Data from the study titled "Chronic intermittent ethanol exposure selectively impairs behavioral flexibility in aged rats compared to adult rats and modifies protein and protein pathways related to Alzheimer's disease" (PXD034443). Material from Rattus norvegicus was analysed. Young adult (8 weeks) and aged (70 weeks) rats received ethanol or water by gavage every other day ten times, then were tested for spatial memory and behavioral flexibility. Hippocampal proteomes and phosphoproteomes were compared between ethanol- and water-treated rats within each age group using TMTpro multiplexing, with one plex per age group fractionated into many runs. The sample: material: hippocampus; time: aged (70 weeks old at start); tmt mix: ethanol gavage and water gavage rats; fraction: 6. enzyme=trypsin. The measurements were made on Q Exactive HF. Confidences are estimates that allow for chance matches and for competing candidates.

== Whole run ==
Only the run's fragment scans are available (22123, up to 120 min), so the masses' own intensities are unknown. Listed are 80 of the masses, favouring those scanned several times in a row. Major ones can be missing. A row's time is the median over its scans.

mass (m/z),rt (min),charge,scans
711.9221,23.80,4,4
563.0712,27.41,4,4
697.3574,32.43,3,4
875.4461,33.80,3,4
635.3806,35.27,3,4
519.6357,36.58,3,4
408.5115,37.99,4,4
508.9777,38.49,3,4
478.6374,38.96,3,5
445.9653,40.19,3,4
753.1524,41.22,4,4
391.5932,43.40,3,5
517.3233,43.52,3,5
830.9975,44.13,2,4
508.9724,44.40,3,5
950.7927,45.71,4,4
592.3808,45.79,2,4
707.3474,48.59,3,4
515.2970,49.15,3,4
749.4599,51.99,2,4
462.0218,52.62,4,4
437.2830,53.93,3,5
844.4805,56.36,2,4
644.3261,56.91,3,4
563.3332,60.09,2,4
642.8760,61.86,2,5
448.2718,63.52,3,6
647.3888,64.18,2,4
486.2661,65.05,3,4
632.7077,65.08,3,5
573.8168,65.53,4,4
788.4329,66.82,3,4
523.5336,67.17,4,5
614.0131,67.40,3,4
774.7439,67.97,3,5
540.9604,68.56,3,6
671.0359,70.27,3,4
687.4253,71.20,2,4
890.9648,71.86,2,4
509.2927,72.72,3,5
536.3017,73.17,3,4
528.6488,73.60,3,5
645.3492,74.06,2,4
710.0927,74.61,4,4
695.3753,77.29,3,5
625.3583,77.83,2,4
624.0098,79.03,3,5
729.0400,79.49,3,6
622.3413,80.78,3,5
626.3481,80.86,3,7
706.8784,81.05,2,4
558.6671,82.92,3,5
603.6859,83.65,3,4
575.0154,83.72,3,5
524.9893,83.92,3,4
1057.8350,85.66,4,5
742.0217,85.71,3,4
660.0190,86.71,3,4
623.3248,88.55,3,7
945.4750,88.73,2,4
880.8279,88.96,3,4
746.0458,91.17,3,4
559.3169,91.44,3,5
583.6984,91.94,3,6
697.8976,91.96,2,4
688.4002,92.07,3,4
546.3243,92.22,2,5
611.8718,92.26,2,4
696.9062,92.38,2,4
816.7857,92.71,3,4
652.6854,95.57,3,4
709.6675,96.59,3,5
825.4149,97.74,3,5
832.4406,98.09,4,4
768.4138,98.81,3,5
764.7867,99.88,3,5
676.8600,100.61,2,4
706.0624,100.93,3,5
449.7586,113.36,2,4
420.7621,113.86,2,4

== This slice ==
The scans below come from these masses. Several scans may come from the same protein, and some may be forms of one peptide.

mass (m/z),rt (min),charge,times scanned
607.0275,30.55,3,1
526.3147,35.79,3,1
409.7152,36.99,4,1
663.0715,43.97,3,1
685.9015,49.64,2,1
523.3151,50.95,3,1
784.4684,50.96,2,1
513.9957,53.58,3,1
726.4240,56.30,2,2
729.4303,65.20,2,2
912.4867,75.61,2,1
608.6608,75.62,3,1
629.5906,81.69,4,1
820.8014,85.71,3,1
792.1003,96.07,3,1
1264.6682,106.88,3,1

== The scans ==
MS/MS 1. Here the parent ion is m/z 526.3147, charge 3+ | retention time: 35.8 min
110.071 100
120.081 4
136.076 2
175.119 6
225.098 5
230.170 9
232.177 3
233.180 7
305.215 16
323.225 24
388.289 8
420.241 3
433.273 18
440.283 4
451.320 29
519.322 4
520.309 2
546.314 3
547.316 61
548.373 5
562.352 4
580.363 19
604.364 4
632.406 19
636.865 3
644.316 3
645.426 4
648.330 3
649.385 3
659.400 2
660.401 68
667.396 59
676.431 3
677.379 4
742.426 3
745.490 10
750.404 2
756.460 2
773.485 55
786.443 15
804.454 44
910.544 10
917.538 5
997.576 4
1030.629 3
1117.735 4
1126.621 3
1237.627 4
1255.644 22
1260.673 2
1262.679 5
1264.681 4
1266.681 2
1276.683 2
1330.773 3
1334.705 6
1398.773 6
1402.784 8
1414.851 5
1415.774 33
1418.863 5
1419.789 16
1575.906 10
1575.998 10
Call: (tmtpro)-QNLLHSEK(tmtpro)
Probability correct: 0.99
From: Protein phosphatase 1 regulatory subunit 12A (Ppp1r12a, Q10728)
Ions assigned: H immonium at 110.071, internal HS at 225.098, intact tag at 305.215, b1+ at 433.273, y1+ at 451.320, a2+ at 519.322, p-H2O+++ at 520.309, b2+ at 547.316, y2-H2O+ at 562.352, y2+ at 580.363, a3+ at 632.406, y3-H2O+ at 649.385, b3+ at 660.401, y3+ at 667.396, a4+ at 745.490, b4-NH3+ at 756.460, b4+ at 773.485, y4-H2O+ at 786.443, y4+ at 804.454, b5+ at 910.544, y5+ at 917.538, b6+ at 997.576, y6+ at 1030.629, b7+ at 1126.621

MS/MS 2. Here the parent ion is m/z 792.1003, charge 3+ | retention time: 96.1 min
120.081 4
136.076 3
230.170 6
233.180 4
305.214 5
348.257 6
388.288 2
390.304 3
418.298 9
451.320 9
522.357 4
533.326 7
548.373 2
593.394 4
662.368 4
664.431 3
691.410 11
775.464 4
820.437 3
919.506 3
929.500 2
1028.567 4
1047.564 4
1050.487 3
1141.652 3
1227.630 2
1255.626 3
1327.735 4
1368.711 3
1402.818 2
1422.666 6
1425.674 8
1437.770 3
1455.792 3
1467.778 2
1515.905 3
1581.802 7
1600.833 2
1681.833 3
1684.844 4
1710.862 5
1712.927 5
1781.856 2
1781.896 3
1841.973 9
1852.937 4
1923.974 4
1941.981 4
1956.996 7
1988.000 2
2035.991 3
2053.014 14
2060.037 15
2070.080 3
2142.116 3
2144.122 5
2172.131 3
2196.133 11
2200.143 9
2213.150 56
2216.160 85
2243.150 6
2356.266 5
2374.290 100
Call: (tmtpro)-LDEGTVQWIVDQAAAK(tmtpro) and a sodium ion in place of a proton (+21.982 Da), position not fixed by the fragments
Probability correct: 0.90
From: SET binding factor 1 (Sbf1, M0RAP5)
Ions assigned: intact tag at 305.214, a1+ at 390.304, b1+ at 418.298, y1+ at 451.320, y2+ at 522.357, b2+ at 533.326, y3+ at 593.394, b3+ at 662.368, y4+ at 664.431, y5-NH3+ at 775.464, b5+ at 820.437, b6+ at 919.506, y6+ at 929.500, y7+ at 1028.567, b7+ at 1047.564, y8+ at 1141.652, y9+ at 1327.735, y10-H2O+ at 1437.770, y10+ at 1455.792, b12+ at 1710.862, y13+ at 1712.927, b13+ at 1781.896, y14+ at 1841.973, b14+ at 1852.937, b15+ at 1923.974, y15+ at 1956.996, p+ at 2374.290

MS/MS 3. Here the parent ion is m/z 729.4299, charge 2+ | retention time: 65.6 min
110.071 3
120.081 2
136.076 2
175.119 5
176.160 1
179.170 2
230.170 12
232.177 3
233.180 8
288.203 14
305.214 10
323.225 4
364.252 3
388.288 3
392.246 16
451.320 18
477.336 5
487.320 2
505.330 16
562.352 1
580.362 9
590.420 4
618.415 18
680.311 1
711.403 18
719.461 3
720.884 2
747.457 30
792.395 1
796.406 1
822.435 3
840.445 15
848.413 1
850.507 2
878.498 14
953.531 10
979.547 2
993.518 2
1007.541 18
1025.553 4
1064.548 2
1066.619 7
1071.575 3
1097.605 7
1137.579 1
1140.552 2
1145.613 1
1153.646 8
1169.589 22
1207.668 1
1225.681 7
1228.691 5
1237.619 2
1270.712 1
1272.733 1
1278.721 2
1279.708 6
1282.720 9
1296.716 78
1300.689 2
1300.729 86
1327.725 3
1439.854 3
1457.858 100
Call: (tmtpro)-SLLEMEK(tmtpro)
Probability correct: 0.99
From: Protein phosphatase 1 regulatory subunit 12A (Ppp1r12a, Q10728)
Ions assigned: intact tag at 305.214, a1+ at 364.252, b1+ at 392.246, y1+ at 451.320, a2+ at 477.336, b2-H2O+ at 487.320, b2+ at 505.330, y2-H2O+ at 562.352, y2+ at 580.362, a3+ at 590.420, b3+ at 618.415, y3+ at 711.403, a4+ at 719.461, b4+ at 747.457, y4-H2O+ at 822.435, y4+ at 840.445, a5+ at 850.507, b5+ at 878.498, y5+ at 953.531, a6+ at 979.547, b6+ at 1007.541, y6+ at 1066.619, p+ at 1457.858

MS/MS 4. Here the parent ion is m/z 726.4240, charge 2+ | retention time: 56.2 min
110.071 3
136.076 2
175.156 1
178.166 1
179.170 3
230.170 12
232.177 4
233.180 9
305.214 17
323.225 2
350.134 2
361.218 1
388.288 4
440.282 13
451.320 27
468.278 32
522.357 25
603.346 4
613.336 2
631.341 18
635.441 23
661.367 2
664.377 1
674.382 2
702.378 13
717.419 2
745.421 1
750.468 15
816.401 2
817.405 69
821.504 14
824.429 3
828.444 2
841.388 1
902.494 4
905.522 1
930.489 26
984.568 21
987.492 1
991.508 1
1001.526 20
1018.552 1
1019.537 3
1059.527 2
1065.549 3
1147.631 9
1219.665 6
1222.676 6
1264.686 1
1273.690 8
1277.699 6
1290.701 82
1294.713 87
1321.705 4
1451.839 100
Call: (tmtpro)-YYADIAK(tmtpro)
Probability correct: 0.99
From: Plexin-A1 (Plxna1, A0A8I6AGW9)
Ions assigned: Y immonium at 136.076, intact tag at 305.214, internal YAD at 350.134, a1+ at 440.282, y1+ at 451.320, b1+ at 468.278, y2+ at 522.357, a2+ at 603.346, b2-H2O+ at 613.336, b2+ at 631.341, y3+ at 635.441, a3+ at 674.382, b3+ at 702.378, p-H2O++ at 717.419, y4+ at 750.468, b4+ at 817.405, y5+ at 821.504, a5+ at 902.494, b5+ at 930.489, y6+ at 984.568, b6+ at 1001.526, p+ at 1451.839

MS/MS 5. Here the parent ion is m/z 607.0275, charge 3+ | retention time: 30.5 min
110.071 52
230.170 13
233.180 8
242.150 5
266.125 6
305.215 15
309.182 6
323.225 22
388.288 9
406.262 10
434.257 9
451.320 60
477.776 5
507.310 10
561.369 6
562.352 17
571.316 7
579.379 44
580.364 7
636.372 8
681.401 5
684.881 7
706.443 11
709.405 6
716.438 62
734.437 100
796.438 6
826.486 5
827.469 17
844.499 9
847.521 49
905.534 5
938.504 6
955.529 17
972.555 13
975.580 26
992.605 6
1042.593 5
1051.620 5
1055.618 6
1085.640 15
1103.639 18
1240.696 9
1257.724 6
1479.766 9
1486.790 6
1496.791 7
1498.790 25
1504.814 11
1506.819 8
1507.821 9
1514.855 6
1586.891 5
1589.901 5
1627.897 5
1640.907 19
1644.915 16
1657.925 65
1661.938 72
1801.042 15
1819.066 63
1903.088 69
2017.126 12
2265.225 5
Call: (tmtpro)-TTQVIQQHQK(tmtpro)
Probability correct: 0.99
From: N-acetylgalactosamine-6-sulfatase (Galns, Q32KJ6)
Ions assigned: H immonium at 110.071, internal IQ at 242.150, internal QH at 266.125, intact tag at 305.215, b1+ at 406.262, y1+ at 451.320, b2+ at 507.310, y2-H2O+ at 561.369, y2-NH3+ at 562.352, y2+ at 579.379, b9++ at 684.881, a4+ at 706.443, y3+ at 716.438, b4+ at 734.437, y4-H2O+ at 826.486, y4-NH3+ at 827.469, y4+ at 844.499, b5+ at 847.521, y5-NH3+ at 955.529, y5+ at 972.555, b6+ at 975.580, y6+ at 1085.640, b7+ at 1103.639, b8+ at 1240.696, p+ at 1819.066

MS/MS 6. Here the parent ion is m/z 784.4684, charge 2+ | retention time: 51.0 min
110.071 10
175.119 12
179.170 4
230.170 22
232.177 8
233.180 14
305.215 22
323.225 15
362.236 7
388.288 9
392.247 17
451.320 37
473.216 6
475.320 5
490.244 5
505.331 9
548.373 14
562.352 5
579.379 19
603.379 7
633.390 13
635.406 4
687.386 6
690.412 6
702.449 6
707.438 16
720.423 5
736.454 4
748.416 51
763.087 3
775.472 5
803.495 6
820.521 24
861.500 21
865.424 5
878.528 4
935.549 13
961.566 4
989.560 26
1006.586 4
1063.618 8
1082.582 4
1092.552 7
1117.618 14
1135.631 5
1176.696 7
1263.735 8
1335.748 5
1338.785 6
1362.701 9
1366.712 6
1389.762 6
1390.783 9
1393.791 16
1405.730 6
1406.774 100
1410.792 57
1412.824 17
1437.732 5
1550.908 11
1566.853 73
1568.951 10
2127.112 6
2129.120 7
Call: (tmtpro)-SLQDLQQK(tmtpro)
Probability correct: 0.99
From: Ankyrin repeat domain 27 (Ankrd27, A0A8I5ZNY3)
Ions assigned: intact tag at 305.215, b1+ at 392.247, y1+ at 451.320, b2+ at 505.331, y2-NH3+ at 562.352, y2+ at 579.379, b3+ at 633.390, y3-NH3+ at 690.412, y3+ at 707.438, a4+ at 720.423, b4+ at 748.416, y4-NH3+ at 803.495, y4+ at 820.521, b5+ at 861.500, y5+ at 935.549, a6+ at 961.566, b6+ at 989.560, b7+ at 1117.618, y7+ at 1176.696

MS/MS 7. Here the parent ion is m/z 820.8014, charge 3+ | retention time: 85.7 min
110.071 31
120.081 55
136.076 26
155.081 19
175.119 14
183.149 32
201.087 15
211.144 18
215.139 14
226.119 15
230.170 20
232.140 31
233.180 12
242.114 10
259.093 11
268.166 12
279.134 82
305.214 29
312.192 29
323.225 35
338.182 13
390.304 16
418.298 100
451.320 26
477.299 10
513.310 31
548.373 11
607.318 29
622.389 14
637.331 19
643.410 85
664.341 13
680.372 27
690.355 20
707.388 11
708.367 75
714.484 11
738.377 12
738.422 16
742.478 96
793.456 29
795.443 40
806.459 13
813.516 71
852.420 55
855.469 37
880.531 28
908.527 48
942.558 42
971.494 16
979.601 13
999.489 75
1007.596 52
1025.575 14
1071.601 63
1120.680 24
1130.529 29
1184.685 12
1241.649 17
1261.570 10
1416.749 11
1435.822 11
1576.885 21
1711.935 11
Call: (tmtpro)-AHPQGLVLVTDAVPALGLGN(deam)GR
Probability correct: 0.85
From: N-acetylglucosamine-6-phosphate deacetylase (Amdhd2, Q5BJY6)
Ions assigned: H immonium at 110.071, y1+ at 175.119, y2+ at 232.140, internal AVP at 268.166, y6-NH3++ at 279.134, intact tag at 305.214, b2+ at 513.310, b4+ at 738.422, b5+ at 795.443, y9+ at 855.469, a6+ at 880.531, b6+ at 908.527, a7+ at 979.601, b7+ at 1007.596, y11+ at 1025.575, b8+ at 1120.680, y13+ at 1241.649, b11+ at 1435.822

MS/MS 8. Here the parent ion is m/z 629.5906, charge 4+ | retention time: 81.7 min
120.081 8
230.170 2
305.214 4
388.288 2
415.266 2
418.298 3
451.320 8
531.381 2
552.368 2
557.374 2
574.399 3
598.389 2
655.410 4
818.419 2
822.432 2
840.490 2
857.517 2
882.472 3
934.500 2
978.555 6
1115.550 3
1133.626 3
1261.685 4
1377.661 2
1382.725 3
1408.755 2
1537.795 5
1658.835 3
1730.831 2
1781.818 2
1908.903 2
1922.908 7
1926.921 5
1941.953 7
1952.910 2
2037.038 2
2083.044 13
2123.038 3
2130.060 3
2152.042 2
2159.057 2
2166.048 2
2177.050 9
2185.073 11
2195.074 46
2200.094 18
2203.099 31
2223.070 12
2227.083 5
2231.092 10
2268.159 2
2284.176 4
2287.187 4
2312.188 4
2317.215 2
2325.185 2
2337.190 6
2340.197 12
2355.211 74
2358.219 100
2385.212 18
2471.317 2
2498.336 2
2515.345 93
Call: no confident match

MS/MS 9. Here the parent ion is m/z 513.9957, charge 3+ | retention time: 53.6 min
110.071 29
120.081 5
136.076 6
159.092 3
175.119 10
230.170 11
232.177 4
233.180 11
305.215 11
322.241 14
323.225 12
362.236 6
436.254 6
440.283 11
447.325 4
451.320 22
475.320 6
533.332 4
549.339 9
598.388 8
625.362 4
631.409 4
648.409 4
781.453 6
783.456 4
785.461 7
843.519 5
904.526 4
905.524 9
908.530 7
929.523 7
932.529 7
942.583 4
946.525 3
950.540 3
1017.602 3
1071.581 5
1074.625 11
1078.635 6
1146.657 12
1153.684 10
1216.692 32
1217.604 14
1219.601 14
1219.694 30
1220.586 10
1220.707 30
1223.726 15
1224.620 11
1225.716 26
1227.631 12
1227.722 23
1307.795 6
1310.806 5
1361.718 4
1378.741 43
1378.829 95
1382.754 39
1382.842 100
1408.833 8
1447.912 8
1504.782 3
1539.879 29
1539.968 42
Call: (tmtpro)-LGVGVYPVK(tmtpro)
Probability correct: 0.80
From: Membrane-associated phosphatidylinositol transfer protein 3 (Pitpnm3, M0RDK4), if the peptide is right
Ions assigned: Y immonium at 136.076, intact tag at 305.215, a2+ at 447.325, y1+ at 451.320, b2+ at 475.320, y7++ at 533.332, b4+ at 631.409, p+ at 1539.968

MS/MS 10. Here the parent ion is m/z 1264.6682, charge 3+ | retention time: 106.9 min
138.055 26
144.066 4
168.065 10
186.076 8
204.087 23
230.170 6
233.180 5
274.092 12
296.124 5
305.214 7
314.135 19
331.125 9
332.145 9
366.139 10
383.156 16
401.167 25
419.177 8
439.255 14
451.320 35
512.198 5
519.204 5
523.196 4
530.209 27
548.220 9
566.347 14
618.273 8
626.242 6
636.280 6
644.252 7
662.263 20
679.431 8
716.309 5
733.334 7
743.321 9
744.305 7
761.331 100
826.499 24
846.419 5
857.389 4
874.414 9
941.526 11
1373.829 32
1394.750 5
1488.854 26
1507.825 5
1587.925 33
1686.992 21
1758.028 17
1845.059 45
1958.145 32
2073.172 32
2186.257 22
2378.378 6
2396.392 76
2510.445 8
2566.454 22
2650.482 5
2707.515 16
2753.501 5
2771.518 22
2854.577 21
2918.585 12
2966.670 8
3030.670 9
Call: (ac)-TSTSENVLFGM(ox)GNPLLDISAVVDK(tmtpro)DFLDK(tmtpro)
Probability correct: 0.99
From: Adenosine kinase (Adk, A0A0G2K6X9)
Ions assigned: b1+ at 144.066, intact tag at 305.214, b3-H2O+ at 314.135, internal SEN at 331.125, b3+ at 332.145, b4-H2O+ at 401.167, b4+ at 419.177, internal PLLD at 439.255, y1+ at 451.320, b5-H2O+ at 530.209, b5+ at 548.220, y2+ at 566.347, b6-H2O+ at 644.252, b6+ at 662.263, y3+ at 679.431, a7+ at 733.334, b7-H2O+ at 743.321, b7-NH3+ at 744.305, b7+ at 761.331, y4+ at 826.499, a8+ at 846.419, b8-NH3+ at 857.389, b8+ at 874.414, y5+ at 941.526, y6+ at 1373.829, y7+ at 1488.854, y22-NH3++ at 1507.825, y8+ at 1587.925, y9+ at 1686.992, y10+ at 1758.028, y11+ at 1845.059, y12+ at 1958.145, y13+ at 2073.172, y14+ at 2186.257, y16-H2O+ at 2378.378, y16+ at 2396.392, y17+ at 2510.445, y19-CH4SO+ at 2650.482, y20-CH4SO+ at 2707.515, y20-H2O+ at 2753.501, y20+ at 2771.518, y21-CH4SO+ at 2854.577, y21+ at 2918.585

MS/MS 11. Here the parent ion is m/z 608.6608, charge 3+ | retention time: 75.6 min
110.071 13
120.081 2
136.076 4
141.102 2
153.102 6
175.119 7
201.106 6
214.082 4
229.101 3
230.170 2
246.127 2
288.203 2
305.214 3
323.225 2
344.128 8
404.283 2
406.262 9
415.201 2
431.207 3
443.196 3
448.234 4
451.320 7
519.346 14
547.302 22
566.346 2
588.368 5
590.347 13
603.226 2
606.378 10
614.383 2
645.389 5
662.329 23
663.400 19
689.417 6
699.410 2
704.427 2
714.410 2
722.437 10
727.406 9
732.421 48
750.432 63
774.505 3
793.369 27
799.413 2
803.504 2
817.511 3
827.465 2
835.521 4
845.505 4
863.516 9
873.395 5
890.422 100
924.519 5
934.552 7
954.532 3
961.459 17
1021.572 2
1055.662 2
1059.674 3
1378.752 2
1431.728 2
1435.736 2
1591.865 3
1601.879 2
Call: (tmtpro)-TLSGSIAPMDVC(cam)IR
Probability correct: 0.99
From: N-acetylglucosamine-6-phosphate deacetylase (Amdhd2, Q5BJY6)
Ions assigned: y1+ at 175.119, internal PM-CO at 201.106, internal PM at 229.101, y2+ at 288.203, intact tag at 305.214, internal PMD at 344.128, b1+ at 406.262, y3-NH3+ at 431.207, internal PMDV at 443.196, y3+ at 448.234, b2+ at 519.346, y4+ at 547.302, b3-H2O+ at 588.368, internal PMDVC(cam) at 603.226, b3+ at 606.378, b4-H2O+ at 645.389, y5+ at 662.329, b4+ at 663.400, a5+ at 722.437, b5-H2O+ at 732.421, b5+ at 750.432, y6+ at 793.369, a6+ at 835.521, b6-H2O+ at 845.505, b6+ at 863.516, y7-NH3+ at 873.395, y7+ at 890.422, b7+ at 934.552, y8+ at 961.459

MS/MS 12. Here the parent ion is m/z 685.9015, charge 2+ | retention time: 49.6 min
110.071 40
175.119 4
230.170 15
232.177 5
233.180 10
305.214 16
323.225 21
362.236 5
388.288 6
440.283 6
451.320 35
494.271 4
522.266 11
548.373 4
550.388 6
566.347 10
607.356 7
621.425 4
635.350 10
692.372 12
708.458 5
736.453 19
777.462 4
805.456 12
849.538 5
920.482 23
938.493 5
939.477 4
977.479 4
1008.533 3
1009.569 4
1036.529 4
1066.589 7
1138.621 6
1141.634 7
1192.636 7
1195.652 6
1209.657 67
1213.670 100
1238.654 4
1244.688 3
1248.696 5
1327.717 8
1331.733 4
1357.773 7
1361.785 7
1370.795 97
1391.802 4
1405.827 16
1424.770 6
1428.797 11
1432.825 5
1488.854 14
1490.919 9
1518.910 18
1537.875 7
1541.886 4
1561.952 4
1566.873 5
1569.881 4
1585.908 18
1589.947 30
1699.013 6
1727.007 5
Call: (tmtpro)-GC(cam)IGIDK(tmtpro)
Probability correct: 0.50
Also possible: (tmtpro)-GC(cam)LGLDK(tmtpro), probability 0.50
I/L variants: identical fragment masses.
From: Adenosine kinase (Adk, A0A0G2K6X9) (or a close relative)
Ions assigned for the first candidate: intact tag at 305.214, b1+ at 362.236, y1+ at 451.320, a2+ at 494.271, b2+ at 522.266, y2+ at 566.347, a3+ at 607.356, b3+ at 635.350, b4+ at 692.372, y4+ at 736.453, a5+ at 777.462, b5+ at 805.456, y5+ at 849.538, b6+ at 920.482, y6+ at 1009.569, p+ at 1370.795

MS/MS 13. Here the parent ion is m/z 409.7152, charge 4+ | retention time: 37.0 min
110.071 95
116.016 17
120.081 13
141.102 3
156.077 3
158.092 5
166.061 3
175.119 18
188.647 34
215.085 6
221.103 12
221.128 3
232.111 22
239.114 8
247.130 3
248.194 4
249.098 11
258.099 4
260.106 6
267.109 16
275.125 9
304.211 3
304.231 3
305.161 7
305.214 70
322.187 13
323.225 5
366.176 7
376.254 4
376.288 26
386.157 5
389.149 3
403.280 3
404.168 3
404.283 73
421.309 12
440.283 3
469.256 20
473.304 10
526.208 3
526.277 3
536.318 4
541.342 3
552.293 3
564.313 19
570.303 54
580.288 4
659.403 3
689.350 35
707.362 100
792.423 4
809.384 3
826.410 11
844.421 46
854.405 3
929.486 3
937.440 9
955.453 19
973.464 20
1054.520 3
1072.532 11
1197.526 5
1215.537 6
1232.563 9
Call: (tmtpro)-VC(cam)VEHHTFFR
Probability correct: 0.99
From: Erythrocyte membrane protein band 4.1-like 3 (Epb41l3, A6KF70)
Ions assigned: H immonium at 110.071, F immonium at 120.081, y1-NH3+ at 158.092, y1+ at 175.119, internal HT-H2O at 221.103, internal C(cam)V-CO at 232.111, internal HT at 239.114, internal HH-CO at 247.130, internal EH-H2O at 249.098, internal C(cam)V at 260.106, internal EH at 267.109, internal HH at 275.125, y2-NH3+ at 305.161, intact tag at 305.214, y2+ at 322.187, internal VEH at 366.176, a1+ at 376.288, internal EHH-H2O at 386.157, internal C(cam)VE at 389.149, internal EHH at 404.168, b1+ at 404.283, y3+ at 469.256, internal C(cam)VEH at 526.208, a2+ at 536.318, y4-H2O+ at 552.293, b2+ at 564.313, y4+ at 570.303, y5-H2O+ at 689.350, y5+ at 707.362, b4+ at 792.423, y6-H2O+ at 826.410, y6+ at 844.421, b5+ at 929.486, y7-H2O+ at 955.453, y7+ at 973.464, y8-H2O+ at 1054.520, y8+ at 1072.532, y9-NH3+ at 1215.537, y9+ at 1232.563

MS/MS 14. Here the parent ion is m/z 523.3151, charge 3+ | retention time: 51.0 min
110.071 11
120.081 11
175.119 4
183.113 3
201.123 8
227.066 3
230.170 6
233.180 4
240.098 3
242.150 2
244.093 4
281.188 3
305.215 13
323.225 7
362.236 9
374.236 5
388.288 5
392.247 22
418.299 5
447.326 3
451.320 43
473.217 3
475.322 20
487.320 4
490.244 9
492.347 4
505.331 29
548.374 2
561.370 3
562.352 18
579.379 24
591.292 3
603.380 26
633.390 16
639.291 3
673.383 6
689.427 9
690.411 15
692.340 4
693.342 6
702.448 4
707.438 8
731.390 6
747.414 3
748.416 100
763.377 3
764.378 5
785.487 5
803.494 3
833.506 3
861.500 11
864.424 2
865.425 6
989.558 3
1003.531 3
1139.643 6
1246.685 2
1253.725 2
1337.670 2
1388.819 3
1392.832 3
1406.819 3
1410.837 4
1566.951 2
The same neutral mass as scan 6, in a different charge state and at about the same time. The peaks in common include scan 6's b2+, b3+, b4+, b5+, b6+, y1+, y2+ and y3+.
Call: (tmtpro)-SLQDLQQK(tmtpro)
Probability correct: 0.99
From: Ankyrin repeat domain 27 (Ankrd27, A0A8I5ZNY3)
Ions assigned: internal LQ at 242.150, internal QD at 244.093, intact tag at 305.215, b1+ at 392.247, y1+ at 451.320, b2-H2O+ at 487.320, b2+ at 505.331, y2-H2O+ at 561.370, y2-NH3+ at 562.352, y2+ at 579.379, b3+ at 633.390, y3-H2O+ at 689.427, y3-NH3+ at 690.411, y3+ at 707.438, b4-NH3+ at 731.390, b4+ at 748.416, y4-NH3+ at 803.494, a5+ at 833.506, b5+ at 861.500, b6+ at 989.558

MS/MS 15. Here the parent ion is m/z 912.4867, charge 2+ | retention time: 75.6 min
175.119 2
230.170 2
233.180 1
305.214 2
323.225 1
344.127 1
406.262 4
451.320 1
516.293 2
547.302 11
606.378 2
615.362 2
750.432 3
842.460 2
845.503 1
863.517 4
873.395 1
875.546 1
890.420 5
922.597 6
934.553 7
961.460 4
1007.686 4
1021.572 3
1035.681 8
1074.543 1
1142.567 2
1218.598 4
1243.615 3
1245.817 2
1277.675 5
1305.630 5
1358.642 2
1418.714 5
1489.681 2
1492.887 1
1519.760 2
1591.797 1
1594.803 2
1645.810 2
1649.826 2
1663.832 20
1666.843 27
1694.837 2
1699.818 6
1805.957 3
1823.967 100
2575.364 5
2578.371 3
The same neutral mass as scan 11, at another charge and at about the same time. Recurring here: that scan's b3+, b5+, b6+, b7+, y1+, y4+, y7+ and y8+.
Call: (tmtpro)-TLSGSIAPMDVC(cam)IR
Probability correct: 0.99
From: N-acetylglucosamine-6-phosphate deacetylase (Amdhd2, Q5BJY6)
Ions assigned: y1+ at 175.119, intact tag at 305.214, internal PMD at 344.127, b1+ at 406.262, y4+ at 547.302, b3+ at 606.378, b5+ at 750.432, b6-H2O+ at 845.503, b6+ at 863.517, y7-NH3+ at 873.395, y7+ at 890.420, b7+ at 934.553, y8+ at 961.460, y9+ at 1074.543, y11+ at 1218.598, b10+ at 1277.675, y12+ at 1305.630, y13+ at 1418.714, p+ at 1823.967
Probably mixed in: (tmtpro)-K(tmtpro)ANIPIMDTGENPEVPFPR, charge 3, m/z 911.83; its peaks: y4+ at 516.293, y5+ at 615.362, b3+ at 922.597, b4+ at 1035.681, b6+ at 1245.817

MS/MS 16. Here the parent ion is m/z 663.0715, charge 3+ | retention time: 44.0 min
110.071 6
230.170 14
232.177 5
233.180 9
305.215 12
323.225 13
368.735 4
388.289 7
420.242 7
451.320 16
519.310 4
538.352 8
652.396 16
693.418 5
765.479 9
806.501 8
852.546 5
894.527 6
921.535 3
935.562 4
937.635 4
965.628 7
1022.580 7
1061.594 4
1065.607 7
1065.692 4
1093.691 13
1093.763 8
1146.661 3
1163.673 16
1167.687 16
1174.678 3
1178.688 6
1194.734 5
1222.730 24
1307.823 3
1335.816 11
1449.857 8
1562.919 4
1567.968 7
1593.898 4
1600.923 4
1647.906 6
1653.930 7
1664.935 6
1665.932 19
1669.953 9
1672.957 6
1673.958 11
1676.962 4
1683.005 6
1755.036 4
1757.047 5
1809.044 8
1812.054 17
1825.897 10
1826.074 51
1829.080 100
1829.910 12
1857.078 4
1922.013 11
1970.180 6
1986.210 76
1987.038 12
Call: (tmtpro)-DK(tmtpro)IQEINSK(tmtpro)
Probability correct: 0.99
From: Laminin subunit alpha-4 (Lama4, F1LTF8)
Ions assigned: intact tag at 305.215, b1+ at 420.242, y1+ at 451.320, y2+ at 538.352, y3+ at 652.396, y4+ at 765.479, b2+ at 852.546, y5+ at 894.527, a3+ at 937.635, b3+ at 965.628, y6+ at 1022.580, a4+ at 1065.692, b4+ at 1093.691, a5+ at 1194.734, b5+ at 1222.730, a6+ at 1307.823, b6+ at 1335.816, b7+ at 1449.857, y8+ at 1567.968

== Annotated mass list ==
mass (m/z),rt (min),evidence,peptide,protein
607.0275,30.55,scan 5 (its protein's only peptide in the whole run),(tmtpro)-TTQVIQQHQK(tmtpro),Galns (rests on one peptide)
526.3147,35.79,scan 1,(tmtpro)-QNLLHSEK(tmtpro),Ppp1r12a
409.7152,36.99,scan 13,(tmtpro)-VC(cam)VEHHTFFR,Epb41l3
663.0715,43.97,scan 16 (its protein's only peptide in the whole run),(tmtpro)-DK(tmtpro)IQEINSK(tmtpro),Lama4 (rests on one peptide)
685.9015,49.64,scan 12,(tmtpro)-GC(cam)IGIDK(tmtpro) (I or L uncertain),Adk (or a close relative)
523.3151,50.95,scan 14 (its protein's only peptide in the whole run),(tmtpro)-SLQDLQQK(tmtpro),Ankrd27 (rests on one peptide)
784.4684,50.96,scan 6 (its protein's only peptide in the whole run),(tmtpro)-SLQDLQQK(tmtpro),Ankrd27 (rests on one peptide)
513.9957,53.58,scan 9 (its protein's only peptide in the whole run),(tmtpro)-LGVGVYPVK(tmtpro) (uncertain),"Pitpnm3, if the peptide is right (rests on one peptide)"
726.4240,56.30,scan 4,(tmtpro)-YYADIAK(tmtpro),Plxna1
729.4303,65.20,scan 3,(tmtpro)-SLLEMEK(tmtpro),Ppp1r12a
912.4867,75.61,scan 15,(tmtpro)-TLSGSIAPMDVC(cam)IR,Amdhd2
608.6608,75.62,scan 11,(tmtpro)-TLSGSIAPMDVC(cam)IR,Amdhd2
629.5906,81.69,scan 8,unassigned,-
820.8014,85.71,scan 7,(tmtpro)-AHPQGLVLVTDAVPALGLGN(deam)GR,Amdhd2
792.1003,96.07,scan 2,"(tmtpro)-LDEGTVQWIVDQAAAK(tmtpro), carrying a sodium ion in place of a proton (+21.982 Da) at an undetermined site",Sbf1
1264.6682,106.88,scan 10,(ac)-TSTSENVLFGM(ox)GNPLLDISAVVDK(tmtpro)DFLDK(tmtpro),Adk

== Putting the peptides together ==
- Scans 1 and 3: 2 peptides of Protein phosphatase 1 regulatory subunit 12A (Ppp1r12a, Q10728). These scans cover residues 287-294 and 980-986 of its 1032 residues.
- Scans 7, 11 and 15: 2 peptides of N-acetylglucosamine-6-phosphate deacetylase (Amdhd2, Q5BJY6). These scans cover residues 284-305 and 327-340 of its 409 residues.
- Scans 10 and 12: 2 peptides of Adenosine kinase (Adk, A0A0G2K6X9). These scans cover residues 60-88 and 146-152 of its 403 residues. 1 of the peptides could also come from a close relative.